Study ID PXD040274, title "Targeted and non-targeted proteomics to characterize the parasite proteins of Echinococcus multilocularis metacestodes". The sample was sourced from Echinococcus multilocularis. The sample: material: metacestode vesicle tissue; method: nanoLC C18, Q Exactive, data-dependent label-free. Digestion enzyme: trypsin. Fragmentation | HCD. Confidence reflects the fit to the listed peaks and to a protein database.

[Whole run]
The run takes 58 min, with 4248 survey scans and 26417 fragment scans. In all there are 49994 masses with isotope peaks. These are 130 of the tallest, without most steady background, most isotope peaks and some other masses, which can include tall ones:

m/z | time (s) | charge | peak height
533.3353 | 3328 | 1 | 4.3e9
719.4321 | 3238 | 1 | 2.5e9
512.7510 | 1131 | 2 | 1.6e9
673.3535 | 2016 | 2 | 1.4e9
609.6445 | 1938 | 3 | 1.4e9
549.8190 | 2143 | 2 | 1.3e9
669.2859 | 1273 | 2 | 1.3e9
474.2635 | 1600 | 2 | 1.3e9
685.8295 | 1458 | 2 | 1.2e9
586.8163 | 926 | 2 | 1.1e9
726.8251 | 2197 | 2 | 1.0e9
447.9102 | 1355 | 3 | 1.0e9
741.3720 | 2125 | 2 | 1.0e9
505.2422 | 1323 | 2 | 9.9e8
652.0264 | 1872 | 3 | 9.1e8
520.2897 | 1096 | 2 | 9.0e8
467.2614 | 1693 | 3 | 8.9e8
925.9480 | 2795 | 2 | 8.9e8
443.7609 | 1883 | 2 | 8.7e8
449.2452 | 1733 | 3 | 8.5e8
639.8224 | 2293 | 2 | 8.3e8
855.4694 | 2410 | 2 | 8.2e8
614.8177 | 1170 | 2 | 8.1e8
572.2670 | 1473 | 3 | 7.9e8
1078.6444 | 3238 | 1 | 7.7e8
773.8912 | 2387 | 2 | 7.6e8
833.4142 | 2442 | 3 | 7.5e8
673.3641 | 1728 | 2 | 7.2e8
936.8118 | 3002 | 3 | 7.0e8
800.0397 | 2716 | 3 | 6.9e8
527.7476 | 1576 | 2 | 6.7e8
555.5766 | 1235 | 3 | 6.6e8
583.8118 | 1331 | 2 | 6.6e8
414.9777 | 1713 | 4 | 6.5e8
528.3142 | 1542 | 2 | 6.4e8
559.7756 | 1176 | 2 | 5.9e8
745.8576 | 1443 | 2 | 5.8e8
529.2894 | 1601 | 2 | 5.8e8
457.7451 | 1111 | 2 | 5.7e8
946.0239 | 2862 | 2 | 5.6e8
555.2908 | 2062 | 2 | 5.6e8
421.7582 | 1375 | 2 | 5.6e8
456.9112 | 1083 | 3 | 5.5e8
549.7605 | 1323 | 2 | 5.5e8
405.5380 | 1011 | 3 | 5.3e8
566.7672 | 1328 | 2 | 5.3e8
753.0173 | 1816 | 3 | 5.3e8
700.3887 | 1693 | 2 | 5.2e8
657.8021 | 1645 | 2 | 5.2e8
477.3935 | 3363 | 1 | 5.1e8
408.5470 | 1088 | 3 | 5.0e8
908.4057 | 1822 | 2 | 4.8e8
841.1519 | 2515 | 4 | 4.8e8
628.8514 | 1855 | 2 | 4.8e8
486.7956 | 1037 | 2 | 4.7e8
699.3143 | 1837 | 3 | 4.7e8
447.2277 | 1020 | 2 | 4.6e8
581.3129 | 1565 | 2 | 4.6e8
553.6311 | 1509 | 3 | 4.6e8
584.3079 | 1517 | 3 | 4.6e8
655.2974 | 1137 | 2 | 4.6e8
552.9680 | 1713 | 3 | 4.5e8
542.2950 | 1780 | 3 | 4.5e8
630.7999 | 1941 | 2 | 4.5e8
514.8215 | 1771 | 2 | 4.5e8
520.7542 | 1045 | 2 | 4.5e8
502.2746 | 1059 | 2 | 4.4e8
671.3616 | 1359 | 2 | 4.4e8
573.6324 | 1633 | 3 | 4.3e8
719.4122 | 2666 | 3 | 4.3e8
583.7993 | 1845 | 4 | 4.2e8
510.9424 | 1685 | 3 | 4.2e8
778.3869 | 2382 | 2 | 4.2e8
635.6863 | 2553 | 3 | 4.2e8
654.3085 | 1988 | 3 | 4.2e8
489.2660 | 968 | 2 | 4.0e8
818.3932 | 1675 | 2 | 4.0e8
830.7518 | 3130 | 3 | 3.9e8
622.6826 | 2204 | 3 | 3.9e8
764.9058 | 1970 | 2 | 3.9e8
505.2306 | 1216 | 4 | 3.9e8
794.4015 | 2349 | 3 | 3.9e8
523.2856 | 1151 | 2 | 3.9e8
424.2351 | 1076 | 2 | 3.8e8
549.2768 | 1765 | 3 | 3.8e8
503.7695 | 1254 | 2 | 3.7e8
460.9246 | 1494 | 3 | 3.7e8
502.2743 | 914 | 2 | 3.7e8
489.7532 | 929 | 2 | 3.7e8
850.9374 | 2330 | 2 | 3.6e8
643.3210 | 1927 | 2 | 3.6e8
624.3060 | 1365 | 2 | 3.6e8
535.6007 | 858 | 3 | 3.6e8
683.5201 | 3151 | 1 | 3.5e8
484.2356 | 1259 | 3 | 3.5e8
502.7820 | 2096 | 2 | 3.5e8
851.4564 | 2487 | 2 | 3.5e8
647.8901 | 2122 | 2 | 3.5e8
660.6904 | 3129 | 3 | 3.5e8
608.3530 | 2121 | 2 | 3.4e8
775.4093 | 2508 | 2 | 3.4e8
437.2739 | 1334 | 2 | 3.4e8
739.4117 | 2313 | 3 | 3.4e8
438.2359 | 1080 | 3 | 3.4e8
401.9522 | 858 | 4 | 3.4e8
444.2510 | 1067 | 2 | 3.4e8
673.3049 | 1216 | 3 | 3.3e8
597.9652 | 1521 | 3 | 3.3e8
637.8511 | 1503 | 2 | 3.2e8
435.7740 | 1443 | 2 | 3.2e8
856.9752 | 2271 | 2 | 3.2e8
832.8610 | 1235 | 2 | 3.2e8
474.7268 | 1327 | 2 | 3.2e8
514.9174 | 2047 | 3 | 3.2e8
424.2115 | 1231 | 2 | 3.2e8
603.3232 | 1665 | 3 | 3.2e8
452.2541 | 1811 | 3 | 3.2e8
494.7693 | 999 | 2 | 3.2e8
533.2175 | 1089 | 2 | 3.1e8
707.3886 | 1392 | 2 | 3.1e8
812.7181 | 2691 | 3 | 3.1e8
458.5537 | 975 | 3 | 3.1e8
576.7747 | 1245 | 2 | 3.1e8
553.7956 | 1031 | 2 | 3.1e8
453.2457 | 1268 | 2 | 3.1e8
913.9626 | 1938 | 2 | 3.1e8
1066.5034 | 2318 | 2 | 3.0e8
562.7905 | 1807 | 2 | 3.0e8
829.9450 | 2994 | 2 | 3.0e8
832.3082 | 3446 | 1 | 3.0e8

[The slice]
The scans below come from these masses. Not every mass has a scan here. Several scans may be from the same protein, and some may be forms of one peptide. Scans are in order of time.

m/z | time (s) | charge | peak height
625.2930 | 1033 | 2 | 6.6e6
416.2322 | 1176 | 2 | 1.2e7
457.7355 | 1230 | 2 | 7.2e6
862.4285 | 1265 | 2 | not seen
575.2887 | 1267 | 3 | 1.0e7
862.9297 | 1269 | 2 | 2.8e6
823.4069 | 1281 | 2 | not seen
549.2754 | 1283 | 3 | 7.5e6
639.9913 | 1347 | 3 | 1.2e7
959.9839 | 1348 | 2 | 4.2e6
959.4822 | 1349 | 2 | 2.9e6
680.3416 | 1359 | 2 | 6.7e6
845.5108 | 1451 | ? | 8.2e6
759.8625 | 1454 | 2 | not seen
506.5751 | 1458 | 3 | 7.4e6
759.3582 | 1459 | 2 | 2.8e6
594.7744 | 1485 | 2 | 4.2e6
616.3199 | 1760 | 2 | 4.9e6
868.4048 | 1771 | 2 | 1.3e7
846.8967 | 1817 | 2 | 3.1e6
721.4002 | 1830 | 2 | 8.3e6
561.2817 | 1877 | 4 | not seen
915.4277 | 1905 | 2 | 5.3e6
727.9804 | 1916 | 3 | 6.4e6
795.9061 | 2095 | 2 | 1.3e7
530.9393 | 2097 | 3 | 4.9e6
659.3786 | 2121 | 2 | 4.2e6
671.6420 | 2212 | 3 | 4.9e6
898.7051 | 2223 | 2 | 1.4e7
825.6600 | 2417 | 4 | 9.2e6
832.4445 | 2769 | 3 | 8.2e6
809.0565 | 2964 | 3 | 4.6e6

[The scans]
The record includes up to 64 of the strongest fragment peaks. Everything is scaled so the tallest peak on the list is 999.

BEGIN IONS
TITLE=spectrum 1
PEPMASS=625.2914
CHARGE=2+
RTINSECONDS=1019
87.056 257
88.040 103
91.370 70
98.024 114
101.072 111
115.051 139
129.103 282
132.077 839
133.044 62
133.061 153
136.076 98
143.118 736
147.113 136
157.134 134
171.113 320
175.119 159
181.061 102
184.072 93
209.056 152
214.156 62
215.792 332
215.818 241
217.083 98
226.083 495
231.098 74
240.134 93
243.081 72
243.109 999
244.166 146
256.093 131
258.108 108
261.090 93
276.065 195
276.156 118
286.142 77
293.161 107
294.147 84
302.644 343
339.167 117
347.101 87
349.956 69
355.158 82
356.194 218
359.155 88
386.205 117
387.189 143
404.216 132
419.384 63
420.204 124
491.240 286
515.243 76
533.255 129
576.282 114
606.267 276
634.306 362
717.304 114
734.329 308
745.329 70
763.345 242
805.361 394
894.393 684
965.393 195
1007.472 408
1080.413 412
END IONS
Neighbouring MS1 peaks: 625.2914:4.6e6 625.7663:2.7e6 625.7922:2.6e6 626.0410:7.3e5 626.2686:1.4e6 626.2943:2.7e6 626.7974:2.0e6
Fragment matches: 147.113 is y1 | 276.156 is y2 | 404.216 is y3 | 533.255 is y4 | 634.306 is y5 | 763.345 is y6 | 894.393 is y7 | 1007.472 is y8 | 243.109 is b2 | 356.194 is b3 | 129.103 is y1-H2O | 386.205 is y3-H2O | 387.189 is y3-NH3 | 515.243 is y4-H2O | 745.329 is y6-H2O | 226.083 is b2-NH3 | 339.167 is b3-NH3 | 87.056 is a1 | 359.155 is int(TEQ) | 101.072 is immonium Q
Peptide: NQIMETEQEK, very high
Source protein: Calcium-transporting ATPase (EmuJ_000244800, A0A087W259)
Further peaks fit a co-eluting peptide: AVDC[Carbamidomethyl]AQDAMNR [z=2] - 171.113 is b2 | 175.119 is y1 | 286.142 is b3 | 420.204 is y3 | 491.240 is y4 | 606.267 is y5 | 734.329 is y6 | 805.361 is y7 | 965.393 is y8

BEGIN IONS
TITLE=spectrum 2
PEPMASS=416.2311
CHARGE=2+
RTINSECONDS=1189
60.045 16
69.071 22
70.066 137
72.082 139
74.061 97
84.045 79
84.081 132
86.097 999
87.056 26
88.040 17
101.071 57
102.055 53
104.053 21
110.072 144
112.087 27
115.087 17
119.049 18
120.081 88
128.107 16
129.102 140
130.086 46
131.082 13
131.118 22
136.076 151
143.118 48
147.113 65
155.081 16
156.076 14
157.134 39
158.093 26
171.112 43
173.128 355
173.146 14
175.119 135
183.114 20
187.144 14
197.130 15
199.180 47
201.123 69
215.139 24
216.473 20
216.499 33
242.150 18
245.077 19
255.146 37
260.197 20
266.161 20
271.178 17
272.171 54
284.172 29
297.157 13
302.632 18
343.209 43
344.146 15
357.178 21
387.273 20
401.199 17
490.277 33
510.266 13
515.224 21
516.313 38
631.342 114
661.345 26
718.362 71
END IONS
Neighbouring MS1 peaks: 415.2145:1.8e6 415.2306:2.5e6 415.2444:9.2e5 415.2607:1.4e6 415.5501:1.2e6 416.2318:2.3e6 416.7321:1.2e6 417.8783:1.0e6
Fragment matches: 175.119 is y1 | 387.273 is y3 | 516.313 is y4 | 631.342 is y5 | 201.123 is b2 | 158.093 is y1-NH3 | 271.178 is y2-NH3 | 183.114 is b2-H2O | 74.061 is a1 | 173.128 is a2 | 245.077 is int(DE) | 344.146 is int(VDE) | 72.082 is immonium V | 84.045 is immonium E-H2O | 86.097 is immonium L/I | 88.040 is immonium D | 102.055 is immonium E | 112.087 is immonium R-NH3
Peptide: TVDEVLR, very high
Source protein: Calcium-transporting ATPase (EmuJ_000244800, A0A087W259)

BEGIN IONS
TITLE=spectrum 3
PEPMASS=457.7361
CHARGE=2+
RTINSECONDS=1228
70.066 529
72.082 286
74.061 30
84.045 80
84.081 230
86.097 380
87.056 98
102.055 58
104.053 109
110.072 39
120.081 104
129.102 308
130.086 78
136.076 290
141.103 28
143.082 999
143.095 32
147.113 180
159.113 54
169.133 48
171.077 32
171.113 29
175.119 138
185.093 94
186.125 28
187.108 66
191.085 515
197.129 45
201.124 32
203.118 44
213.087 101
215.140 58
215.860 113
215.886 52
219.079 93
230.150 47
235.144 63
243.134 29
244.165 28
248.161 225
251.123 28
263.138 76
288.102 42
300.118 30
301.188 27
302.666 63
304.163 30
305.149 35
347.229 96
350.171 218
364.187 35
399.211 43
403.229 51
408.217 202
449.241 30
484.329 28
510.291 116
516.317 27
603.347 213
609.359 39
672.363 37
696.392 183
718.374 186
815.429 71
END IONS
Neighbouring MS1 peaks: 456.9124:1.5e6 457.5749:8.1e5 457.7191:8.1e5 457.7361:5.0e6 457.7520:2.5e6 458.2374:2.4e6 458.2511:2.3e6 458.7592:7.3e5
Fragment matches: 147.113 is y1 | 248.161 is y2 | 347.229 is y3 | 510.291 is y4 | 609.359 is y5 | 696.392 is y6 | 219.079 is b2 | 129.102 is y1-H2O | 130.086 is y1-NH3 | 230.150 is y2-H2O | 288.102 is b3-H2O | 191.085 is a2 | 350.171 is int(SVY) | 364.187 is int(YVT) | 449.241 is int(SVYV) | 72.082 is immonium V | 74.061 is immonium T | 84.081 is immonium K-NH3 | 104.053 is immonium M | 136.076 is immonium Y
Peptide: SMSVYVTK, very high
Source protein: Calcium-transporting ATPase (EmuJ_000244800, A0A087W259)
Further peaks fit a co-eluting peptide: VPDSLVER [z=2] - 175.119 is y1 | 197.129 is b2 | 304.163 is y2 | 403.229 is y3 | 516.317 is y4 | 603.347 is y5 | 718.374 is y6 | 815.429 is y7

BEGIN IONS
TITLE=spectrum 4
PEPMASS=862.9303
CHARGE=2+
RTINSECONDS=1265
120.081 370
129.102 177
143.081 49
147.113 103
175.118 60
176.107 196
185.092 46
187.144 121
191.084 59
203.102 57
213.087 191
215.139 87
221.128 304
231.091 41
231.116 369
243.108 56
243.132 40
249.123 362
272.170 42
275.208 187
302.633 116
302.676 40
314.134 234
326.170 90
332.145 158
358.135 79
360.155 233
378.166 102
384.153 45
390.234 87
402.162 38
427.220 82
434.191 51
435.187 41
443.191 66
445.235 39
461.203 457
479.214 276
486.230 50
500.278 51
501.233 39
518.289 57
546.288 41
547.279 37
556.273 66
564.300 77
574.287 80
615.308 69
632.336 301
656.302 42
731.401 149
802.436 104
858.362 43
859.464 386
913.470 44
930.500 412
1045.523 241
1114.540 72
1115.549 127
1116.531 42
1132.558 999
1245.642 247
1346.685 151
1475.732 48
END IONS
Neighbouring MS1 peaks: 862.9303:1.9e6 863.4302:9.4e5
Fragment matches: 147.113 is y1 | 275.208 is y2 | 390.234 is y3 | 518.289 is y4 | 632.336 is y5 | 731.401 is y6 | 802.436 is y7 | 859.464 is y8 | 930.500 is y9 | 1045.523 is y10 | 1132.558 is y11 | 1245.642 is y12 | 1346.685 is y13 | 1475.732 is y14 | 249.123 is b2 | 378.166 is b3 | 479.214 is b4 | 129.102 is y1-H2O | 500.278 is y4-H2O | 615.308 is y5-NH3 | 913.470 is y9-NH3 | 1114.540 is y11-H2O | 360.155 is b3-H2O | 461.203 is b4-H2O | 574.287 is b5-H2O | 221.128 is a2 | 187.144 is int(TI-CO) | 215.139 is int(TI) | 243.108 is int(NQ) | 314.134 is int(TET-H2O) | 332.145 is int(TET) | 358.135 is int(NQD) | 486.230 is int(NQDK) | 120.081 is immonium F | 1115.549 is y11-H2O 13C
Peptide: FTETISDAGAVNQDKK via the M+1 peak, very high
Source protein: Calcium-transporting ATPase (EmuJ_000244800, A0A087W259)

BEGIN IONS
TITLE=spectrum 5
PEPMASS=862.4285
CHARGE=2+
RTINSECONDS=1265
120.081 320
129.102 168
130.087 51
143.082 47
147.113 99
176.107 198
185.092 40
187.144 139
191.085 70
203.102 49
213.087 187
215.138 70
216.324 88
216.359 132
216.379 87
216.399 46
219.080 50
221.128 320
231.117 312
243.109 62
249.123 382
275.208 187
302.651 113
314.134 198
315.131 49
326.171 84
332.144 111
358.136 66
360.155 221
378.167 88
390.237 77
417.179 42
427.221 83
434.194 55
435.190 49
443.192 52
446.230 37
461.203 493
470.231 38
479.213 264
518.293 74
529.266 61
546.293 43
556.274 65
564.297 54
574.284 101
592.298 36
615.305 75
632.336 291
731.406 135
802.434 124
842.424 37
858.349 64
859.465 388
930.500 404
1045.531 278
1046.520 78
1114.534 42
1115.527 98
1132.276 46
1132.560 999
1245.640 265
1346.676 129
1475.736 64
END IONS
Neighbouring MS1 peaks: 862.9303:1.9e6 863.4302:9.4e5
Fragment matches: 147.113 is y1 | 275.208 is y2 | 390.237 is y3 | 518.293 is y4 | 632.336 is y5 | 731.406 is y6 | 802.434 is y7 | 859.465 is y8 | 930.500 is y9 | 1045.531 is y10 | 1132.560 is y11 | 1245.640 is y12 | 1475.736 is y14 | 249.123 is b2 | 378.167 is b3 | 479.213 is b4 | 592.298 is b5 | 129.102 is y1-H2O | 130.087 is y1-NH3 | 615.305 is y5-NH3 | 1115.527 is y11-NH3 | 360.155 is b3-H2O | 461.203 is b4-H2O | 574.284 is b5-H2O | 221.128 is a2 | 187.144 is int(TI-CO) | 215.138 is int(TI) | 243.109 is int(NQ) | 314.134 is int(TET-H2O) | 315.131 is int(DAGA) | 332.144 is int(TET) | 358.136 is int(NQD) | 120.081 is immonium F
Peptide: FTETISDAGAVNQDKK, very high
Source protein: Calcium-transporting ATPase (EmuJ_000244800, A0A087W259)

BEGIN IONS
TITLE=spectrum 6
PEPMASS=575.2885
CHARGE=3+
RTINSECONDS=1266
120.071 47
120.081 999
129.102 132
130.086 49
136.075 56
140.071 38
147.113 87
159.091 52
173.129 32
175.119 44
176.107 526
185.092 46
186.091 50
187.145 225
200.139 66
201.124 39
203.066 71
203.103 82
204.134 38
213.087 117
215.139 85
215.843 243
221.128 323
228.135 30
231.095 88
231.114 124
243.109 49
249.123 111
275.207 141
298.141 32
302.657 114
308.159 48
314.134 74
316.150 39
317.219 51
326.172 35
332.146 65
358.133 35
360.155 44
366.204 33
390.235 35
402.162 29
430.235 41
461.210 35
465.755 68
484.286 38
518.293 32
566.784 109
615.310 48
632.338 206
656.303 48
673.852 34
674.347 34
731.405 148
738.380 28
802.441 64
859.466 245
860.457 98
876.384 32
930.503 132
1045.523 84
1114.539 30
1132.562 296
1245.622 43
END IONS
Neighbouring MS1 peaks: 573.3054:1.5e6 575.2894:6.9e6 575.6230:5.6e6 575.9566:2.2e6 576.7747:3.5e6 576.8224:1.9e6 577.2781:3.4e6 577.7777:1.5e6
The same neutral mass as scan 5, in a different charge state and at about the same time. The peaks in common include scan 5's y4, y5, y6, y7, y8, y9, y10 and y11.
Fragment matches: 147.113 is y1 | 275.207 is y2 | 390.235 is y3 | 518.293 is y4 | 632.338 is y5 | 731.405 is y6 | 366.204 is y6++ | 802.441 is y7 | 859.466 is y8 | 430.235 is y8++ | 930.503 is y9 | 465.755 is y9++ | 1045.523 is y10 | 1132.562 is y11 | 566.784 is y11++ | 673.852 is y13++ | 738.380 is y14++ | 249.123 is b2 | 129.102 is y1-H2O | 130.086 is y1-NH3 | 615.310 is y5-NH3 | 308.159 is y5-NH3++ | 1114.539 is y11-H2O | 231.114 is b2-H2O | 360.155 is b3-H2O | 461.210 is b4-H2O | 221.128 is a2 | 173.129 is int(IS-CO) | 187.145 is int(TI-CO) | 201.124 is int(IS) | 203.066 is int(SD) | 215.139 is int(TI) | 228.135 is int(GAV) | 243.109 is int(NQ) | 298.141 is int(ISD-H2O) | 314.134 is int(TET-H2O) | 316.150 is int(ISD) | 332.146 is int(TET) | 358.133 is int(NQD) | 120.081 is immonium F | 674.347 is y13++ 13C
Peptide: FTETISDAGAVNQDKK, very high
Source protein: Calcium-transporting ATPase (EmuJ_000244800, A0A087W259)

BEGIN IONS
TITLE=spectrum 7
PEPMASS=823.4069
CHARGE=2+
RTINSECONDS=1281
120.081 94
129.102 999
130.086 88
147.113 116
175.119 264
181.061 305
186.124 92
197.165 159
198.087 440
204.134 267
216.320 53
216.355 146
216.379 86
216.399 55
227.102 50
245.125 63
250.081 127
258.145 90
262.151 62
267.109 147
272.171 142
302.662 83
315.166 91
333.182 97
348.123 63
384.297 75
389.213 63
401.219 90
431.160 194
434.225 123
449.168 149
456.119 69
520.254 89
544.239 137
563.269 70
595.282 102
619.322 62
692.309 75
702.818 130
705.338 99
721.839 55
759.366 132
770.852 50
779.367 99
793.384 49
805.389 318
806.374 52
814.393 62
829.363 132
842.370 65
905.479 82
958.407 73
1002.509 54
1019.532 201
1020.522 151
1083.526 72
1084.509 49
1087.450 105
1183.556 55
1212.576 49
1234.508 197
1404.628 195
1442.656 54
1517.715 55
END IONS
Fragment matches: 147.113 is y1 | 204.134 is y2 | 333.182 is y3 | 434.225 is y4 | 563.269 is y5 | 692.309 is y6 | 829.363 is y7 | 958.407 is y8 | 1087.450 is y9 | 544.239 is y9++ | 1234.508 is y10 | 1404.628 is y12 | 702.818 is y12++ | 1517.715 is y13 | 759.366 is y13++ | 1083.526 is b9 | 1212.576 is b10 | 1442.656 is b12 | 721.839 is b12++ | 129.102 is y1-H2O | 130.086 is y1-NH3 | 186.124 is y2-H2O | 315.166 is y3-H2O | 814.393 is precursor-H2O++ | 120.081 is immonium F
Peptide: KIGLFEEHEETEGK, very high
Source protein: Calcium-transporting ATPase (EmuJ_000244800, A0A087W259)

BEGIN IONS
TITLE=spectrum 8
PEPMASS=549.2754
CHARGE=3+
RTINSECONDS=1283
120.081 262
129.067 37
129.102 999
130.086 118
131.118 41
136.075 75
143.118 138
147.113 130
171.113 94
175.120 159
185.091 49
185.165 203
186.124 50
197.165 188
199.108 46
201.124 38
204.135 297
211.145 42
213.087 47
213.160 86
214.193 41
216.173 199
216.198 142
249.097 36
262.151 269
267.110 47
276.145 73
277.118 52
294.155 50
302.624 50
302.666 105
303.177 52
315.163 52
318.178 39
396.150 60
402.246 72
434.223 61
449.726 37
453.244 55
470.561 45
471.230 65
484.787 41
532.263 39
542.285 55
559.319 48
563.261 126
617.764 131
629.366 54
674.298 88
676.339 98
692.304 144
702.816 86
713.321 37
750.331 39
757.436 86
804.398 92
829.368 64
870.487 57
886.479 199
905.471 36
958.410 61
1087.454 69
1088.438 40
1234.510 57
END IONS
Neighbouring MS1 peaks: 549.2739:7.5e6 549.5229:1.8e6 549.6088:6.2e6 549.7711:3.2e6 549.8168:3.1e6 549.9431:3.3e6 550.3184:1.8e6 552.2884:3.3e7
The same neutral mass as scan 7, at another charge and at about the same time. Recurring here: that scan's y4, y5, y6, y7, y8, y9, y10 and y12++.
Fragment matches: 147.113 is y1 | 204.135 is y2 | 434.223 is y4 | 563.261 is y5 | 692.304 is y6 | 829.368 is y7 | 958.410 is y8 | 1087.454 is y9 | 1234.510 is y10 | 617.764 is y10++ | 674.298 is y11++ | 702.816 is y12++ | 129.102 is y1-H2O | 130.086 is y1-NH3 | 186.124 is y2-H2O | 315.163 is y3-H2O | 713.321 is b12-NH3++ | 214.193 is a2 | 318.178 is int(GLF) | 396.150 is int(EEH) | 120.081 is immonium F
Peptide: KIGLFEEHEETEGK, very high
Source protein: Calcium-transporting ATPase (EmuJ_000244800, A0A087W259)

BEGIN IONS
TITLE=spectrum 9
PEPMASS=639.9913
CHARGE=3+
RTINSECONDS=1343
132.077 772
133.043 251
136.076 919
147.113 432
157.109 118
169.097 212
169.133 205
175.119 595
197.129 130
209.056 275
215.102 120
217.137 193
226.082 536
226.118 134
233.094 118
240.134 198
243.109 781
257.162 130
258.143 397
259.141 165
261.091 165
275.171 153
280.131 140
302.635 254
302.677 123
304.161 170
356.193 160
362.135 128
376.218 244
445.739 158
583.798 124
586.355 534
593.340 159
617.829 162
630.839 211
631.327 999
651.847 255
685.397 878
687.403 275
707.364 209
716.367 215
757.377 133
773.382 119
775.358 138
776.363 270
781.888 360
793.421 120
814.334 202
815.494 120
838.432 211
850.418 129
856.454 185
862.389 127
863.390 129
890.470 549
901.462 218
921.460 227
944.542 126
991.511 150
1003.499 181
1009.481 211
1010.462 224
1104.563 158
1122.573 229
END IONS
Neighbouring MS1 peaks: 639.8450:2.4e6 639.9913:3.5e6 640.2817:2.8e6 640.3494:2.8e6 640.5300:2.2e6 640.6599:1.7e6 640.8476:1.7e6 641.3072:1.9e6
Against scan 1, the neutral mass is about 668.38 Da heavier. The peaks in common include scan 1's b2, b3 and y1. Moved by the same mass: that scan's y2 to 944.542 (y8 here).
Fragment matches: 147.113 is y1 | 275.171 is y2 | 376.218 is y3 | 586.355 is y5 | 687.403 is y6 | 815.494 is y7 | 944.542 is y8 | 651.847 is y11++ | 716.367 is y12++ | 781.888 is y13++ | 838.432 is y14++ | 243.109 is b2 | 356.193 is b3 | 257.162 is y2-H2O | 258.143 is y2-NH3 | 707.364 is y12-H2O++ | 773.382 is y13-NH3++ | 226.082 is b2-NH3 | 362.135 is int(MET)
Peptide: NQIMETEQEKTPLTQK, very high
Source protein: Calcium-transporting ATPase (EmuJ_000244800, A0A087W259)

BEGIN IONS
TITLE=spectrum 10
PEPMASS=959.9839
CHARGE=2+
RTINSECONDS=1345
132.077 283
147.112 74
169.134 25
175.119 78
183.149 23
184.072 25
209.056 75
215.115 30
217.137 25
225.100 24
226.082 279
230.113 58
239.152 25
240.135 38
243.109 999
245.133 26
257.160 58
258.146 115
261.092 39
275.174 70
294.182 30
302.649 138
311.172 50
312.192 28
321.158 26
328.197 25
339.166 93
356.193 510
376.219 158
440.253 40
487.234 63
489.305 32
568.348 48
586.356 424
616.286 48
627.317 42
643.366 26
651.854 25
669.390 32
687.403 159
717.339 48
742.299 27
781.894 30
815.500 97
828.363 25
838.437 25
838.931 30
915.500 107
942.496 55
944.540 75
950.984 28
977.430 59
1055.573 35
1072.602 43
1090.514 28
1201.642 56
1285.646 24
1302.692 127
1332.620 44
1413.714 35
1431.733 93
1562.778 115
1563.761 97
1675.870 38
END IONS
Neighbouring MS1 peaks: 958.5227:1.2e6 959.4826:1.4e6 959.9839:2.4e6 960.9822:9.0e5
Fragment matches: 147.112 is y1 | 275.174 is y2 | 376.219 is y3 | 489.305 is y4 | 586.356 is y5 | 687.403 is y6 | 815.500 is y7 | 944.540 is y8 | 1072.602 is y9 | 1201.642 is y10 | 1302.692 is y11 | 651.854 is y11++ | 1431.733 is y12 | 1562.778 is y13 | 781.894 is y13++ | 1675.870 is y14 | 838.437 is y14++ | 243.109 is b2 | 356.193 is b3 | 487.234 is b4 | 616.286 is b5 | 1332.620 is b11 | 257.160 is y2-H2O | 258.146 is y2-NH3 | 568.348 is y5-H2O | 669.390 is y6-H2O | 1055.573 is y9-NH3 | 1285.646 is y11-NH3 | 1413.714 is y12-H2O | 225.100 is b2-H2O | 226.082 is b2-NH3 | 339.166 is b3-NH3 | 828.363 is b7-H2O | 215.115 is a2 | 328.197 is a3 | 950.984 is precursor-NH3++ | 217.137 is int(IM-CO) | 230.113 is int(TQ) | 245.133 is int(IM) | 261.092 is int(ME) | 294.182 is int(TPL-H2O) | 312.192 is int(TPL) | 440.253 is int(PLTQ) | 838.931 is y14++ 13C
Peptide: NQIMETEQEKTPLTQK via the M+1 peak, very high
Source protein: Calcium-transporting ATPase (EmuJ_000244800, A0A087W259)

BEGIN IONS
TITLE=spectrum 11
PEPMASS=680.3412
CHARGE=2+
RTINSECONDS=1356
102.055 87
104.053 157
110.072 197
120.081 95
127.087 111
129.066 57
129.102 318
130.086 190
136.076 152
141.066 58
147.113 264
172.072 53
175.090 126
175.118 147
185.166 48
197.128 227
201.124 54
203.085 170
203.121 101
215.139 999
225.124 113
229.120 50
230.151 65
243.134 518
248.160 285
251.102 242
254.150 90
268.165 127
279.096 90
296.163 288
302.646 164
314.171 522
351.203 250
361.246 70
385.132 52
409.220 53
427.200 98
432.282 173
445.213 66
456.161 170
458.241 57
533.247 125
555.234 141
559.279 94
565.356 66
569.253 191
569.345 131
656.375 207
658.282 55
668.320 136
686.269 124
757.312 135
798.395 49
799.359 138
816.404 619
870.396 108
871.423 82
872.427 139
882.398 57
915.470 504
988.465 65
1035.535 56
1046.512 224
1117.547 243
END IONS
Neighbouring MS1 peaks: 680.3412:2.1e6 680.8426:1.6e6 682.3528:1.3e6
Fragment matches: 147.113 is y1 | 248.160 is y2 | 361.246 is y3 | 432.282 is y4 | 569.345 is y5 | 656.375 is y6 | 816.404 is y7 | 915.470 is y8 | 458.241 is y8++ | 1046.512 is y9 | 1117.547 is y10 | 559.279 is y10++ | 243.134 is b2 | 314.171 is b3 | 445.213 is b4 | 129.102 is y1-H2O | 130.086 is y1-NH3 | 230.151 is y2-H2O | 798.395 is y7-H2O | 225.124 is b2-H2O | 296.163 is b3-H2O | 427.200 is b4-H2O | 102.055 is a1 | 215.139 is a2 | 175.090 is int(AM-CO) | 203.085 is int(AM) | 385.132 is int(C[Carbamidomethyl]SH) | 409.220 is int(SHAI) | 104.053 is immonium M | 110.072 is immonium H
Peptide: ELAMVC[Carbamidomethyl]SHAITK, very high
Source protein: Calcium-transporting ATPase (EmuJ_000244800, A0A087W259)

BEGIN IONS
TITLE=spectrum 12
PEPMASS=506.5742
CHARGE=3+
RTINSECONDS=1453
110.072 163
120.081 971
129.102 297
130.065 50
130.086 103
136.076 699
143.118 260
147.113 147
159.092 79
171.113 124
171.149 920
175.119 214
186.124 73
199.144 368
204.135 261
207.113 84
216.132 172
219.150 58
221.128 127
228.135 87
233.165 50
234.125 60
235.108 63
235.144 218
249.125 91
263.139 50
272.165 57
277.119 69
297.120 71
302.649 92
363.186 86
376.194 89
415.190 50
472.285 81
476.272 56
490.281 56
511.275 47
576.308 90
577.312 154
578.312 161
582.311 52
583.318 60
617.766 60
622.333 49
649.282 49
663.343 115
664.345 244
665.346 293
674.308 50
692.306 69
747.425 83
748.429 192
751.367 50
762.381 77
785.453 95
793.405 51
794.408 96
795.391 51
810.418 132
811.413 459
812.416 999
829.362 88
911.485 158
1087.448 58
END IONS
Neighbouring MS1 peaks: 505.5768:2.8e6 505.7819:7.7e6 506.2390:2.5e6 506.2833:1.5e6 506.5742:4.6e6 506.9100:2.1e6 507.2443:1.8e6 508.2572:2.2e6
Relative to scan 7, the neutral mass is about 128.10 Da lighter. The peaks in common include that scan's y1, y2, y6, y7 and y9.
Fragment matches: 147.113 is y1 | 204.135 is y2 | 692.306 is y6 | 829.362 is y7 | 415.190 is y7++ | 1087.448 is y9 | 617.766 is y10++ | 674.308 is y11++ | 171.113 is b2 | 129.102 is y1-H2O | 130.086 is y1-NH3 | 186.124 is y2-H2O | 143.118 is a2 | 110.072 is immonium H | 120.081 is immonium F
Peptide: IGLFEEHEETEGK, very high
Source protein: Calcium-transporting ATPase (EmuJ_000244800, A0A087W259)

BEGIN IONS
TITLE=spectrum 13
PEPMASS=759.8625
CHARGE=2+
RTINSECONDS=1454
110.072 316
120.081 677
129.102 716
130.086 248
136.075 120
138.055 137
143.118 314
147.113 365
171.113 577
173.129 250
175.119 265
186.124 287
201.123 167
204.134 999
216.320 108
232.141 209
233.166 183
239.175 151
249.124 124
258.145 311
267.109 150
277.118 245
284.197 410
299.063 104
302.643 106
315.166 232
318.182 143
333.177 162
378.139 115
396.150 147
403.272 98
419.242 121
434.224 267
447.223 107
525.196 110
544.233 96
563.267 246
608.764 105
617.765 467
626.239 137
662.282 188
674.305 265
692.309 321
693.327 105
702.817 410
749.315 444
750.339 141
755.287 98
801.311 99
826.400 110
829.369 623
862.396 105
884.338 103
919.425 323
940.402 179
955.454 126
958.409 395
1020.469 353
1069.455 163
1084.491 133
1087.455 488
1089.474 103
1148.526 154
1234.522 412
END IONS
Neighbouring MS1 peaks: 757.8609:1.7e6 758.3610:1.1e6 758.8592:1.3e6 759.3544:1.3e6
Fragment matches: 147.113 is y1 | 204.134 is y2 | 333.177 is y3 | 434.224 is y4 | 563.267 is y5 | 692.309 is y6 | 829.369 is y7 | 958.409 is y8 | 1087.455 is y9 | 544.233 is y9++ | 1234.522 is y10 | 617.765 is y10++ | 674.305 is y11++ | 702.817 is y12++ | 171.113 is b2 | 284.197 is b3 | 955.454 is b8 | 1084.491 is b9 | 129.102 is y1-H2O | 130.086 is y1-NH3 | 186.124 is y2-H2O | 315.166 is y3-H2O | 940.402 is y8-H2O | 608.764 is y10-H2O++ | 143.118 is a2 | 249.124 is int(FE-CO) | 267.109 is int(EH) | 277.118 is int(FE) | 318.182 is int(GLF) | 378.139 is int(EEH-H2O) | 396.150 is int(EEH) | 447.223 is int(GLFE) | 525.196 is int(EEHE) | 110.072 is immonium H | 120.081 is immonium F
Peptide: IGLFEEHEETEGK via the M+1 peak, very high
Source protein: Calcium-transporting ATPase (EmuJ_000244800, A0A087W259)

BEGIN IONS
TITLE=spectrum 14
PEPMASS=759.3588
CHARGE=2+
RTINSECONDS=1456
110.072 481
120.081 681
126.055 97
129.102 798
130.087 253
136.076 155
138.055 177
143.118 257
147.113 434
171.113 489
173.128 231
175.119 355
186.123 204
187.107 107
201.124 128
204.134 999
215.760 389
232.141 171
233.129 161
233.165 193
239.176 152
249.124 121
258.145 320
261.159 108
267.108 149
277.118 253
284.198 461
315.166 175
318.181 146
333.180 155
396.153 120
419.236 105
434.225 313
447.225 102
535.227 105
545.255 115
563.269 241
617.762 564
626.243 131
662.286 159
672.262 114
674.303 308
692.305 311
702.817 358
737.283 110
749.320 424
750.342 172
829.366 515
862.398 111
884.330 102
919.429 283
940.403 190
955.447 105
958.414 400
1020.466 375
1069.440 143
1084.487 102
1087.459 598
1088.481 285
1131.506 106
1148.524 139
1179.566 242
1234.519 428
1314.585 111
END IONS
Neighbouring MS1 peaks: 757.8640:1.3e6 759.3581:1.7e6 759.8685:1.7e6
The same neutral mass as scan 12, in a different charge state and at about the same time. Recurring here: that scan's b2, y1, y2, y6, y7, y9, y10++ and y11++.
Fragment matches: 147.113 is y1 | 204.134 is y2 | 333.180 is y3 | 434.225 is y4 | 563.269 is y5 | 692.305 is y6 | 829.366 is y7 | 958.414 is y8 | 1087.459 is y9 | 1234.519 is y10 | 617.762 is y10++ | 674.303 is y11++ | 702.817 is y12++ | 171.113 is b2 | 284.198 is b3 | 955.447 is b8 | 1084.487 is b9 | 1314.585 is b11 | 129.102 is y1-H2O | 130.087 is y1-NH3 | 186.123 is y2-H2O | 187.107 is y2-NH3 | 315.166 is y3-H2O | 545.255 is y5-H2O | 940.403 is y8-H2O | 1069.440 is y9-H2O | 535.227 is y9-H2O++ | 143.118 is a2 | 750.342 is precursor-H2O++ | 233.165 is int(LF-CO) | 249.124 is int(FE-CO) | 261.159 is int(LF) | 267.108 is int(EH) | 277.118 is int(FE) | 318.181 is int(GLF) | 396.153 is int(EEH) | 447.225 is int(GLFE) | 110.072 is immonium H | 120.081 is immonium F
Peptide: IGLFEEHEETEGK, very high
Source protein: Calcium-transporting ATPase (EmuJ_000244800, A0A087W259)

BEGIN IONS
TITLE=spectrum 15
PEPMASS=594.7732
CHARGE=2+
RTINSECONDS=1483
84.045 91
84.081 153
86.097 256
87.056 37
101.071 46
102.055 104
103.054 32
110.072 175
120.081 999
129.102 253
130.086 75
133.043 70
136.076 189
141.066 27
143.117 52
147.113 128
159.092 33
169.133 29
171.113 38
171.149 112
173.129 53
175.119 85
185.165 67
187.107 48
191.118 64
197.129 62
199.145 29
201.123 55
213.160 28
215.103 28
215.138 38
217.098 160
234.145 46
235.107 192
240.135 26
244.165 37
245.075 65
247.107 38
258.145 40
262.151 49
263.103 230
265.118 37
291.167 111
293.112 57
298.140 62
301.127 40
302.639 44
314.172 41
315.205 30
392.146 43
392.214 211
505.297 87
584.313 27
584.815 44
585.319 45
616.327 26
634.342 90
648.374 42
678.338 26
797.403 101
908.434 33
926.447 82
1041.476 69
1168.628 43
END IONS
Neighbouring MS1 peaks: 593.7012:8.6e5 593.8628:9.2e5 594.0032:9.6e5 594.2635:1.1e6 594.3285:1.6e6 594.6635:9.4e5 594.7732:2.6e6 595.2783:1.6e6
Fragment matches: 147.113 is y1 | 234.145 is y2 | 291.167 is y3 | 392.214 is y4 | 505.297 is y5 | 634.342 is y6 | 797.403 is y7 | 926.447 is y8 | 1041.476 is y9 | 263.103 is b2 | 392.146 is b3 | 129.102 is y1-H2O | 130.086 is y1-NH3 | 616.327 is y6-H2O | 908.434 is y8-H2O | 235.107 is a2 | 197.129 is int(IT-H2O) | 215.138 is int(IT) | 245.075 is int(DE) | 265.118 is int(EY-CO) | 293.112 is int(EY) | 84.045 is immonium E-H2O | 84.081 is immonium K-NH3 | 86.097 is immonium L/I | 102.055 is immonium E | 120.081 is immonium F | 136.076 is immonium Y
Peptide: FDEYEITGSK, very high
Source protein: Calcium-transporting ATPase (EmuJ_000244800, A0A087W259)

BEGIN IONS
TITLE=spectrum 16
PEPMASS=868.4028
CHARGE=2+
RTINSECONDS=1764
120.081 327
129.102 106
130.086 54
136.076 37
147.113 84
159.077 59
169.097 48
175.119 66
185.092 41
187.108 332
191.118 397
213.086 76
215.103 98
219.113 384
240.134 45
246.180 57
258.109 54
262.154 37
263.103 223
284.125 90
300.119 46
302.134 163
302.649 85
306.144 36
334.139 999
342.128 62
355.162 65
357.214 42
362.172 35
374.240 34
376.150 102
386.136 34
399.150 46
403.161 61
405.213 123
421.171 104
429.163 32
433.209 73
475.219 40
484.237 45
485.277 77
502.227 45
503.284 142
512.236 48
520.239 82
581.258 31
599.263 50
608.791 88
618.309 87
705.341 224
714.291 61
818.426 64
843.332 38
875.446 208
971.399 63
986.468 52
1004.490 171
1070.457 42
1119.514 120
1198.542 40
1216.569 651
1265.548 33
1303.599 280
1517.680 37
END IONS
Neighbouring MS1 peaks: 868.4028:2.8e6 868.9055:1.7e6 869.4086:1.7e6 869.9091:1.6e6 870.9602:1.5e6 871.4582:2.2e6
Fragment matches: 147.113 is y1 | 246.180 is y2 | 374.240 is y3 | 503.284 is y4 | 618.309 is y5 | 705.341 is y6 | 818.426 is y7 | 875.446 is y8 | 1004.490 is y9 | 1119.514 is y10 | 1216.569 is y11 | 608.791 is y11++ | 1303.599 is y12 | 219.113 is b2 | 334.139 is b3 | 433.209 is b4 | 520.239 is b5 | 129.102 is y1-H2O | 130.086 is y1-NH3 | 357.214 is y3-NH3 | 502.227 is b5-H2O | 191.118 is a2 | 306.144 is a3 | 405.213 is a4 | 169.097 is int(VS-H2O) | 185.092 is int(SP) | 187.108 is int(VS) | 213.086 is int(PD) | 215.103 is int(DV) | 258.109 is int(EQ) | 263.103 is int(FD) | 284.125 is int(DVS-H2O) | 300.119 is int(SPD) | 302.134 is int(DVS) | 342.128 is int(PDE) | 362.172 is int(FDV) | 399.150 is int(PDEG) | 429.163 is int(SPDE) | 512.236 is int(PDEGL) | 599.263 is int(PDEGLS) | 120.081 is immonium F
Peptide: AFDVSPDEGLSDEQVK, very high
Source protein: Calcium-transporting ATPase (EmuJ_000244800, A0A087W259)

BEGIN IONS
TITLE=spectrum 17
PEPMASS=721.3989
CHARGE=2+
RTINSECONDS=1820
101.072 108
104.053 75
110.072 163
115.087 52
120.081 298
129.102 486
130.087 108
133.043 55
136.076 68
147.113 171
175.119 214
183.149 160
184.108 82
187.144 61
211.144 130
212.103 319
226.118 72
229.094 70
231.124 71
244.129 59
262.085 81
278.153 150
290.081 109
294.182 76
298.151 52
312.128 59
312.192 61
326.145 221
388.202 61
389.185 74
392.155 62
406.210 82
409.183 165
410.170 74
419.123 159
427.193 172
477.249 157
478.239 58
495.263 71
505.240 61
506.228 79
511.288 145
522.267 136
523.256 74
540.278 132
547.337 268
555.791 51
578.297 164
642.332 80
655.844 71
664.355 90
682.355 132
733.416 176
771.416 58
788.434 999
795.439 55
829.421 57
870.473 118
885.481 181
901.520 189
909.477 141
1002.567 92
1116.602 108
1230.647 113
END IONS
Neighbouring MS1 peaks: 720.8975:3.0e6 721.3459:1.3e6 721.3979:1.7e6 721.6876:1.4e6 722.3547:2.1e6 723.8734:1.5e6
Fragment matches: 147.113 is y1 | 278.153 is y2 | 406.210 is y3 | 477.249 is y4 | 578.297 is y5 | 788.434 is y7 | 901.520 is y8 | 1002.567 is y9 | 1116.602 is y10 | 1230.647 is y11 | 664.355 is y12++ | 211.144 is b2 | 540.278 is b5 | 129.102 is y1-H2O | 130.087 is y1-NH3 | 388.202 is y3-H2O | 389.185 is y3-NH3 | 655.844 is y12-NH3++ | 522.267 is b5-H2O | 523.256 is b5-NH3 | 183.149 is a2 | 294.182 is int(TLP-H2O) | 312.192 is int(TLP) | 326.145 is int(PNN) | 427.193 is int(PNNT) | 511.288 is int(PLTAQ) | 642.332 is int(PLTAQM) | 101.072 is immonium Q | 104.053 is immonium M
Peptide: IPNNTLPLTAQMK via the M+1 peak, very high
Source protein: Calcium-transporting ATPase (EmuJ_000244800, A0A087W259)

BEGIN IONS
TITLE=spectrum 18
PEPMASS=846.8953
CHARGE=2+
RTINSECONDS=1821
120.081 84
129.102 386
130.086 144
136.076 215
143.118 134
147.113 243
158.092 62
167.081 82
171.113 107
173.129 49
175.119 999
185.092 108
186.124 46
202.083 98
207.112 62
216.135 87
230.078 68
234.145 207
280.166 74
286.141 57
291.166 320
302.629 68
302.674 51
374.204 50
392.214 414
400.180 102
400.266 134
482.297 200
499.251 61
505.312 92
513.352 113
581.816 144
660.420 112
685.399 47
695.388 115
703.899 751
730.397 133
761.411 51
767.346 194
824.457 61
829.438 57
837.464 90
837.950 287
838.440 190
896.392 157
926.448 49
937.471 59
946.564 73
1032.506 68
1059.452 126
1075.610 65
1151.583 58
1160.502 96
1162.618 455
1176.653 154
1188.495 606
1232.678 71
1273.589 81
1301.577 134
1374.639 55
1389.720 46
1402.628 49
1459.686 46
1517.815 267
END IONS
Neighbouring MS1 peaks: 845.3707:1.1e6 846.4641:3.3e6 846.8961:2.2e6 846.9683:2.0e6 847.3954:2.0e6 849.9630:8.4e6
Against scan 15, this peptide measures about 504.24 Da heavier. The peaks in common include that scan's y1, y2, y3, y4 and y8. Shifted by that mass: that scan's b2 to 767.346 (b6 here), b3 to 896.392 (b7 here).
Fragment matches: 147.113 is y1 | 234.145 is y2 | 291.166 is y3 | 392.214 is y4 | 926.448 is y8 | 202.083 is b2 | 767.346 is b6 | 896.392 is b7 | 1059.452 is b8 | 1188.495 is b9 | 1301.577 is b10 | 1402.628 is b11 | 129.102 is y1-H2O | 130.086 is y1-NH3 | 216.135 is y2-H2O | 374.204 is y4-H2O | 1160.502 is a9 | 1273.589 is a10 | 1374.639 is a11 | 120.081 is immonium F | 136.076 is immonium Y
Peptide: SNFRFDEYEITGSK, very high
Source protein: Calcium-transporting ATPase (EmuJ_000244800, A0A087W259)
Further peaks fit a co-eluting peptide: AVDNVTEFRFPIKR [z=2] - 171.113 is b2 | 175.119 is y1 | 286.141 is b3 | 400.180 is b4 | 499.251 is b5 | 513.352 is y4 | 660.420 is y5 | 1032.506 is b9 | 1389.720 is b12 | 1517.815 is b13

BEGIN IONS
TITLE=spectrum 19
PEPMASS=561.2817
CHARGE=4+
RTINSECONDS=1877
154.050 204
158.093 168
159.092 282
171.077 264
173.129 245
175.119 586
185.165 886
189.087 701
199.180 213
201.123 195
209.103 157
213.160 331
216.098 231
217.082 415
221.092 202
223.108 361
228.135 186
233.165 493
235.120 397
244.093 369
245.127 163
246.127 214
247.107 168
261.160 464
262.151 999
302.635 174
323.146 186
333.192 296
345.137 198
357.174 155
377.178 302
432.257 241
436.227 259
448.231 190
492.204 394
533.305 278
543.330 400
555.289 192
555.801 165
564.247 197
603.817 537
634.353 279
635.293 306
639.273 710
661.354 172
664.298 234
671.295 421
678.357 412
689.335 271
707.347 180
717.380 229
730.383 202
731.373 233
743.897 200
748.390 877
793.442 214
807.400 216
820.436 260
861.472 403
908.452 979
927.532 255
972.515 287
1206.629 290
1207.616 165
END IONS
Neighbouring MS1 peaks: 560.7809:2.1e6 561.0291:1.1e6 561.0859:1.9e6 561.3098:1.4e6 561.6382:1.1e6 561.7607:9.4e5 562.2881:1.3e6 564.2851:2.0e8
Fragment matches: 333.192 is y2 | 543.330 is y4 | 972.515 is y8 | 555.289 is y9++ | 1206.629 is y10 | 603.817 is y10++ | 217.082 is b2 | 345.137 is b3 | 189.087 is a2 | 159.092 is immonium W
Peptide: SEQYGLNELPHDEGKPLWK via the M+2 peak, high
Source protein: Calcium-transporting ATPase (EmuJ_000244800, A0A087W259)

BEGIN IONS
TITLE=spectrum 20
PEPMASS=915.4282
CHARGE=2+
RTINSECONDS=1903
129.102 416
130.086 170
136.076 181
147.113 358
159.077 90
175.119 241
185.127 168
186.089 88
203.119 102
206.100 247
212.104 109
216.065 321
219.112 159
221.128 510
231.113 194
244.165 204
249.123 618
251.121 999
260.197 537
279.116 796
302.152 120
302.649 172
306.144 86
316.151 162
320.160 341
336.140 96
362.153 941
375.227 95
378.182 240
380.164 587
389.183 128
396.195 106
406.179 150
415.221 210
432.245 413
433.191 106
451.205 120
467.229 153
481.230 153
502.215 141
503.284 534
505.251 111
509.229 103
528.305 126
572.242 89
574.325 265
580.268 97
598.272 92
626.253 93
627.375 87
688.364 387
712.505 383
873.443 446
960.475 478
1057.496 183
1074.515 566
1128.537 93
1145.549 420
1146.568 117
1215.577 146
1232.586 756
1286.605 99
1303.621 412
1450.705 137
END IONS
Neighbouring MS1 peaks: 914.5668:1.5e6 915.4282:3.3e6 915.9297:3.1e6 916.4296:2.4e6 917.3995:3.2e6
Fragment matches: 147.113 is y1 | 260.197 is y2 | 375.227 is y3 | 432.245 is y4 | 503.284 is y5 | 574.325 is y6 | 688.364 is y7 | 873.443 is y9 | 960.475 is y10 | 1074.515 is y11 | 1145.549 is y12 | 1232.586 is y13 | 1303.621 is y14 | 1450.705 is y15 | 279.116 is b2 | 380.164 is b3 | 598.272 is b5 | 129.102 is y1-H2O | 130.086 is y1-NH3 | 415.221 is y4-NH3 | 1057.496 is y11-NH3 | 1128.537 is y12-NH3 | 1286.605 is y14-NH3 | 362.153 is b3-H2O | 251.121 is a2 | 159.077 is int(AS) | 186.089 is int(AN) | 219.112 is int(FA) | 221.128 is int(FT-CO) | 231.113 is int(FT-H2O) | 249.123 is int(FT) | 302.152 is int(TFA-H2O) | 306.144 is int(FAS) | 320.160 is int(TFA) | 467.229 is int(FTFA)
Peptide: MFTFASANSGQNAAGDLK, very high
Source protein: Calcium-transporting ATPase (EmuJ_000244800, A0A087W259)

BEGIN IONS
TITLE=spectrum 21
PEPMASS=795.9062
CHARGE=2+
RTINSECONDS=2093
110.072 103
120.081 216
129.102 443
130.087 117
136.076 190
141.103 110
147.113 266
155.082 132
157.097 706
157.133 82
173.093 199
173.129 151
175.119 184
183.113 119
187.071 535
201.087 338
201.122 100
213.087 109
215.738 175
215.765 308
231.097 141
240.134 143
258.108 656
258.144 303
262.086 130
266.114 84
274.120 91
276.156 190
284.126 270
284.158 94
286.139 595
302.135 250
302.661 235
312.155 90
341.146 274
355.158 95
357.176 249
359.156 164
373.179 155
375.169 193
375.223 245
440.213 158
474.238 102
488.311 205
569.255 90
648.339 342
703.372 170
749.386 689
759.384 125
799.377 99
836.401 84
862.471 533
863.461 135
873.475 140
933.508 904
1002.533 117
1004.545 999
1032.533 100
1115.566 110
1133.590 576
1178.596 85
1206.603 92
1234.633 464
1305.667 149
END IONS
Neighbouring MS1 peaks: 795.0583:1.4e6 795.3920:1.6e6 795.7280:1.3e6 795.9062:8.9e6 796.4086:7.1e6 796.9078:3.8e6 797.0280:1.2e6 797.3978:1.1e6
Fragment matches: 147.113 is y1 | 276.156 is y2 | 375.223 is y3 | 488.311 is y4 | 648.339 is y5 | 749.386 is y6 | 862.471 is y7 | 933.508 is y8 | 1004.545 is y9 | 1133.590 is y10 | 1234.633 is y11 | 1305.667 is y12 | 157.097 is b2 | 286.139 is b3 | 357.176 is b4 | 130.087 is y1-NH3 | 440.213 is b5-H2O | 569.255 is b6-H2O | 129.102 is a2 | 258.144 is a3 | 155.082 is int(AT-H2O) | 173.093 is int(AT) | 187.071 is int(GE) | 201.087 is int(EA) | 213.087 is int(TE-H2O) | 231.097 is int(TE) | 258.108 is int(GEA) | 262.086 is int(TC[Carbamidomethyl]) | 274.120 is int(C[Carbamidomethyl]L) | 284.126 is int(EAT-H2O) | 302.135 is int(EAT) | 359.156 is int(GEAT) | 375.169 is int(LTC[Carbamidomethyl]) | 474.238 is int(TC[Carbamidomethyl]LV)
Peptide: VGEATEAALTC[Carbamidomethyl]LVEK, very high
Source protein: Calcium-transporting ATPase (EmuJ_000244800, A0A087W259)

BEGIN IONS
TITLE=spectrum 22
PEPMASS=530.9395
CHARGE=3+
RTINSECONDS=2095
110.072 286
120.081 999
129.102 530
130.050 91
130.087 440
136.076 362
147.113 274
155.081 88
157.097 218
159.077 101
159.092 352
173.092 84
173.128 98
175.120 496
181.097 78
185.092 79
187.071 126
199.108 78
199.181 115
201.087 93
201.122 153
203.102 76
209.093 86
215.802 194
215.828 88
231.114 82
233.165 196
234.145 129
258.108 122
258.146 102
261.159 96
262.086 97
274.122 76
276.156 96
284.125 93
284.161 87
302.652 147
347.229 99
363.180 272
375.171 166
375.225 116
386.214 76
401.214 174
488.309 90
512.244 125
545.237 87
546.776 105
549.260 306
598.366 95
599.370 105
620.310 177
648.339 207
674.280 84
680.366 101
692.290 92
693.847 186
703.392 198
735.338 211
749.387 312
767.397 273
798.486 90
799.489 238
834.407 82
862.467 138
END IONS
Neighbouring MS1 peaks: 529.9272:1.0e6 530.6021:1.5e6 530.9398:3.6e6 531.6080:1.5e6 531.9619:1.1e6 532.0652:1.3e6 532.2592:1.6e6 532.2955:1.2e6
The same neutral mass as scan 21, at another charge and at about the same time. Shared peaks include that scan's b2, y1, y2, y3, y4, y5, y6 and y7.
Fragment matches: 147.113 is y1 | 276.156 is y2 | 375.225 is y3 | 488.309 is y4 | 648.339 is y5 | 749.387 is y6 | 862.467 is y7 | 157.097 is b2 | 130.087 is y1-NH3 | 129.102 is a2 | 258.146 is a3 | 258.108 is int(GEA) | 375.171 is int(LTC[Carbamidomethyl])
Peptide: VGEATEAALTC[Carbamidomethyl]LVEK, very high
Source protein: Calcium-transporting ATPase (EmuJ_000244800, A0A087W259)
Further peaks fit a co-eluting peptide: EPVWWGMR [z=2] - 175.120 is y1 | 363.180 is y3 | 549.260 is y4 | 735.338 is y5 | 834.407 is y6

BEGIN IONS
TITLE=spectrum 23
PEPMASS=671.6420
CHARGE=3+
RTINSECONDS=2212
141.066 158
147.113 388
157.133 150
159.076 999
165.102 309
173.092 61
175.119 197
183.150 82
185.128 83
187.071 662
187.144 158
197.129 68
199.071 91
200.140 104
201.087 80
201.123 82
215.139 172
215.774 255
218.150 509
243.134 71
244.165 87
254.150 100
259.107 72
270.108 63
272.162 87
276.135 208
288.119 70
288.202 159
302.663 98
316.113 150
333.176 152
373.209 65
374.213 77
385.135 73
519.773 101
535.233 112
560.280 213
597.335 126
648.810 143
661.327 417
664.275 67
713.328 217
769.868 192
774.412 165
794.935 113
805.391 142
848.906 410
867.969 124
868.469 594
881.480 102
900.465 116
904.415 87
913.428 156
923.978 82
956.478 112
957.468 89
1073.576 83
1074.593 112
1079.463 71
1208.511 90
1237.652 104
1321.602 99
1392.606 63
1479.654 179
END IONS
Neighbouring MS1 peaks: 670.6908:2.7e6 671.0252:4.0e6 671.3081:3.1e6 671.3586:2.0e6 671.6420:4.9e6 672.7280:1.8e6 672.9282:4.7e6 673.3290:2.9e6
Fragment matches: 147.113 is y1 | 218.150 is y2 | 333.176 is y3 | 535.233 is y5 | 664.275 is y6 | 648.810 is y11++ | 713.328 is y12++ | 769.868 is y13++ | 805.391 is y14++ | 848.906 is y15++ | 913.428 is y16++ | 187.071 is b2 | 316.113 is b3 | 200.140 is y2-H2O | 201.123 is y2-NH3 | 904.415 is y16-H2O++ | 385.135 is b4-H2O | 159.076 is a2 | 288.119 is a3 | 157.133 is int(AI-CO) | 173.092 is int(AE-CO) | 185.128 is int(AI) | 201.087 is int(AE) | 215.139 is int(IE-CO) | 243.134 is int(IE) | 254.150 is int(SAI-H2O) | 272.162 is int(SAI)
Peptide: DAESAIEALREYESDDAK via the M+1 peak, very high
Source protein: Calcium-transporting ATPase (EmuJ_000244800, A0A087W259)

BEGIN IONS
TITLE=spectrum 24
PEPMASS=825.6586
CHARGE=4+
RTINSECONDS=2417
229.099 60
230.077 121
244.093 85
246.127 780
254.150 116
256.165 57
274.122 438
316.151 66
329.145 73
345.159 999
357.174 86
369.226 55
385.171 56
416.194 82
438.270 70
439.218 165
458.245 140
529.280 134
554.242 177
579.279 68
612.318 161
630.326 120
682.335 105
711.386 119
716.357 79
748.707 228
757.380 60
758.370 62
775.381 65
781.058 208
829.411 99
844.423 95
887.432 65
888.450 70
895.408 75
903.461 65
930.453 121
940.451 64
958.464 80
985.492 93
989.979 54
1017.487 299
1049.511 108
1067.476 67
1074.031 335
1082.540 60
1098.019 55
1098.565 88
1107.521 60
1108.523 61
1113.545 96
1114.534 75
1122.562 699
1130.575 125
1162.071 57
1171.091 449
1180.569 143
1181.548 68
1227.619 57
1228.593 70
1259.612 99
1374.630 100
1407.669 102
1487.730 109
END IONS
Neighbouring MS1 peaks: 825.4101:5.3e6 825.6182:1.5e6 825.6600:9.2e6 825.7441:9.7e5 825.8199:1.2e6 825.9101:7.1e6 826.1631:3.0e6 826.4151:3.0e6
Fragment matches: 439.218 is y3 | 554.242 is y4 | 682.335 is y5 | 829.411 is y6 | 930.453 is y7 | 1017.487 is y8 | 1130.575 is y9 | 1259.612 is y10 | 1374.630 is y11 | 1487.730 is y12 | 989.979 is y16++ | 1074.031 is y18++ | 716.357 is y18+++ | 1122.562 is y19++ | 748.707 is y19+++ | 1171.091 is y20++ | 781.058 is y20+++ | 985.492 is y26+++ | 274.122 is b2 | 345.159 is b3 | 458.245 is b4 | 529.280 is b5 | 630.326 is b6 | 844.423 is b8 | 958.464 is b9 | 1113.545 is y9-NH3 | 1162.071 is y20-H2O++ | 612.318 is b6-H2O | 711.386 is b7-H2O | 940.451 is b9-H2O | 246.127 is a2 | 230.077 is int(DN) | 256.165 is int(ALA) | 316.151 is int(TVD) | 329.145 is int(VDN) | 385.171 is int(PASE) | 579.279 is int(PPPASE)
Peptide: C[Carbamidomethyl]LALATVDNPPPASEFKLDEISTFKDYEK via the M+1 peak, high
Source protein: Calcium-transporting ATPase (EmuJ_000244800, A0A087W259)

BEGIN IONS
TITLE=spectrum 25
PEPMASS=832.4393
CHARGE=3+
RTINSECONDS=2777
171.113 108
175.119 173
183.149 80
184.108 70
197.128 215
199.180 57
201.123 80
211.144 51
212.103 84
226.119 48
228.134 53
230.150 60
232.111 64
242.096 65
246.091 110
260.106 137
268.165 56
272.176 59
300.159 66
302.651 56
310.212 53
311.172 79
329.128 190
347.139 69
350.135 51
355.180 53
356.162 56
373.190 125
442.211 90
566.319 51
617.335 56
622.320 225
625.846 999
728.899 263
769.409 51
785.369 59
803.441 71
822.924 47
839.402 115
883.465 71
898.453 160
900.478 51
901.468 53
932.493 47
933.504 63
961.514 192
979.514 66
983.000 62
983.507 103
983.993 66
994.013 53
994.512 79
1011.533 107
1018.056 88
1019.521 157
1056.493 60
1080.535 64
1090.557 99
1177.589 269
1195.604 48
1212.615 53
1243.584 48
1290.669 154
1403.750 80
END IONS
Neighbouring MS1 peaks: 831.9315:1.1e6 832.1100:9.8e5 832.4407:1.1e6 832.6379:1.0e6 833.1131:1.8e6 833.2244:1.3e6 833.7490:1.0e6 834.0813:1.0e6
Fragment matches: 175.119 is y1 | 900.478 is y8 | 625.846 is y11++ | 883.465 is y16++ | 961.514 is y18++ | 1018.056 is y19++ | 246.091 is b2 | 347.139 is b3 | 617.335 is y11-NH3++ | 329.128 is b3-H2O | 442.211 is b4-H2O
Peptide: NMTLIGVVGMLDPPRPEVAESIR via the M+1 peak, high
Source protein: Calcium-transporting ATPase (EmuJ_000244800, A0A087W259)

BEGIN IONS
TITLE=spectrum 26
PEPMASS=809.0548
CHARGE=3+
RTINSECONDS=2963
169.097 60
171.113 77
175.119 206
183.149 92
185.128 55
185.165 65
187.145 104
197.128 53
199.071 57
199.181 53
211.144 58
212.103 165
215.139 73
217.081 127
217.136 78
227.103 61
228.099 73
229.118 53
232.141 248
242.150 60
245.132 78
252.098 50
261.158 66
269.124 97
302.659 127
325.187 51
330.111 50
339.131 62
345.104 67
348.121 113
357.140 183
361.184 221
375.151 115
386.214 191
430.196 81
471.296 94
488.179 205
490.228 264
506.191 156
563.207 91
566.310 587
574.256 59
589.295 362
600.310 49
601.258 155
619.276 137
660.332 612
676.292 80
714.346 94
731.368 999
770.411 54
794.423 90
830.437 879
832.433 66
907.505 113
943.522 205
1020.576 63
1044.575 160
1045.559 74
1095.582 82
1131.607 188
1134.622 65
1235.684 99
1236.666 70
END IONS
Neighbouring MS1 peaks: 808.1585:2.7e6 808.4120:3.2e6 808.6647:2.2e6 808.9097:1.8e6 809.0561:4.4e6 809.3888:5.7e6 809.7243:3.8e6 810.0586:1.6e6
Fragment matches: 175.119 is y1 | 232.141 is y2 | 361.184 is y3 | 490.228 is y4 | 589.295 is y5 | 660.332 is y6 | 731.368 is y7 | 830.437 is y8 | 943.522 is y9 | 1044.575 is y10 | 1131.607 is y11 | 566.310 is y11++ | 375.151 is b4 | 506.191 is b5 | 619.276 is b6 | 228.099 is b3-H2O | 357.140 is b4-H2O | 488.179 is b5-H2O | 714.346 is b7-H2O | 171.113 is int(VA) | 185.128 is int(LA) | 187.145 is int(TI-CO) | 197.128 is int(TI-H2O) | 199.071 is int(SE-H2O) | 215.139 is int(TI) | 217.081 is int(SE) | 217.136 is int(MI-CO) | 229.118 is int(VE) | 242.150 is int(VAA) | 245.132 is int(MI) | 330.111 is int(SEM-H2O) | 345.104 is int(DDN) | 348.121 is int(SEM)
Peptide: SASEMILADDNFSTIVAAVEEGR, very high
Source protein: Calcium-transporting ATPase (EmuJ_000244800, A0A087W259)

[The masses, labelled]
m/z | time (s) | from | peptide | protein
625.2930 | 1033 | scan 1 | NQIMETEQEK | Calcium-transporting ATPase (A0A087W259)
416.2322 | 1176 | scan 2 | TVDEVLR | Calcium-transporting ATPase (A0A087W259)
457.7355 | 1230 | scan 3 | SMSVYVTK | Calcium-transporting ATPase (A0A087W259)
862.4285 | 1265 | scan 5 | FTETISDAGAVNQDKK | Calcium-transporting ATPase (A0A087W259)
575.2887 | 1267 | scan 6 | FTETISDAGAVNQDKK | Calcium-transporting ATPase (A0A087W259)
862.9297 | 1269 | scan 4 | FTETISDAGAVNQDKK via the M+1 peak | Calcium-transporting ATPase (A0A087W259)
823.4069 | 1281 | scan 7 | KIGLFEEHEETEGK | Calcium-transporting ATPase (A0A087W259)
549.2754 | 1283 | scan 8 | KIGLFEEHEETEGK | Calcium-transporting ATPase (A0A087W259)
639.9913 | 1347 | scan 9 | NQIMETEQEKTPLTQK | Calcium-transporting ATPase (A0A087W259)
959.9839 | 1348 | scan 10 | NQIMETEQEKTPLTQK via the M+1 peak | Calcium-transporting ATPase (A0A087W259)
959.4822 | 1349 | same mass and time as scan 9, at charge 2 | NQIMETEQEKTPLTQK | Calcium-transporting ATPase (A0A087W259)
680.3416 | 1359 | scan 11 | ELAMVC[Carbamidomethyl]SHAITK | Calcium-transporting ATPase (A0A087W259)
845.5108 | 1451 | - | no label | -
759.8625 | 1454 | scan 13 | IGLFEEHEETEGK via the M+1 peak | Calcium-transporting ATPase (A0A087W259)
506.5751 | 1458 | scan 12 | IGLFEEHEETEGK | Calcium-transporting ATPase (A0A087W259)
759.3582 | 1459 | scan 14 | IGLFEEHEETEGK | Calcium-transporting ATPase (A0A087W259)
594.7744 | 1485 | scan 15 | FDEYEITGSK | Calcium-transporting ATPase (A0A087W259)
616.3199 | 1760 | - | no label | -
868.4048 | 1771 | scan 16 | AFDVSPDEGLSDEQVK | Calcium-transporting ATPase (A0A087W259)
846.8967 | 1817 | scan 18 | SNFRFDEYEITGSK | Calcium-transporting ATPase (A0A087W259)
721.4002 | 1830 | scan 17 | IPNNTLPLTAQMK via the M+1 peak | Calcium-transporting ATPase (A0A087W259)
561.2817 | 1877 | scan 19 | SEQYGLNELPHDEGKPLWK via the M+2 peak | Calcium-transporting ATPase (A0A087W259)
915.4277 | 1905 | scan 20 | MFTFASANSGQNAAGDLK | Calcium-transporting ATPase (A0A087W259)
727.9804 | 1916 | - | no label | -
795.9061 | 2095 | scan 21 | VGEATEAALTC[Carbamidomethyl]LVEK | Calcium-transporting ATPase (A0A087W259)
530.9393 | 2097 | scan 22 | VGEATEAALTC[Carbamidomethyl]LVEK | Calcium-transporting ATPase (A0A087W259)
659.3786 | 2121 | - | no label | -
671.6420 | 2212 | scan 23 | DAESAIEALREYESDDAK via the M+1 peak | Calcium-transporting ATPase (A0A087W259)
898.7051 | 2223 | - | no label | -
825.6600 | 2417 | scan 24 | C[Carbamidomethyl]LALATVDNPPPASEFKLDEISTFKDYEK via the M+1 peak | Calcium-transporting ATPase (A0A087W259)
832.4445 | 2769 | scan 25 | NMTLIGVVGMLDPPRPEVAESIR via the M+1 peak | Calcium-transporting ATPase (A0A087W259)
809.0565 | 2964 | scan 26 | SASEMILADDNFSTIVAAVEEGR | Calcium-transporting ATPase (A0A087W259)

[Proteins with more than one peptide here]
- Scans 1, 2, 3, 4, 5, 6, 7, 8, 9, 10, 11, 12, 13, 14, 15, 16, 17, 18, 19, 20, 21, 22, 23, 24, 25 and 26: 19 peptides of Calcium-transporting ATPase (EmuJ_000244800, A0A087W259). These scans cover residues 6-28, 31-49, 109-126, 188-203, 235-250, 364-395, 444-458, 473-484, 500-507, 535-547, 566-617, 643-656 and 734-756 of its 1025 residues.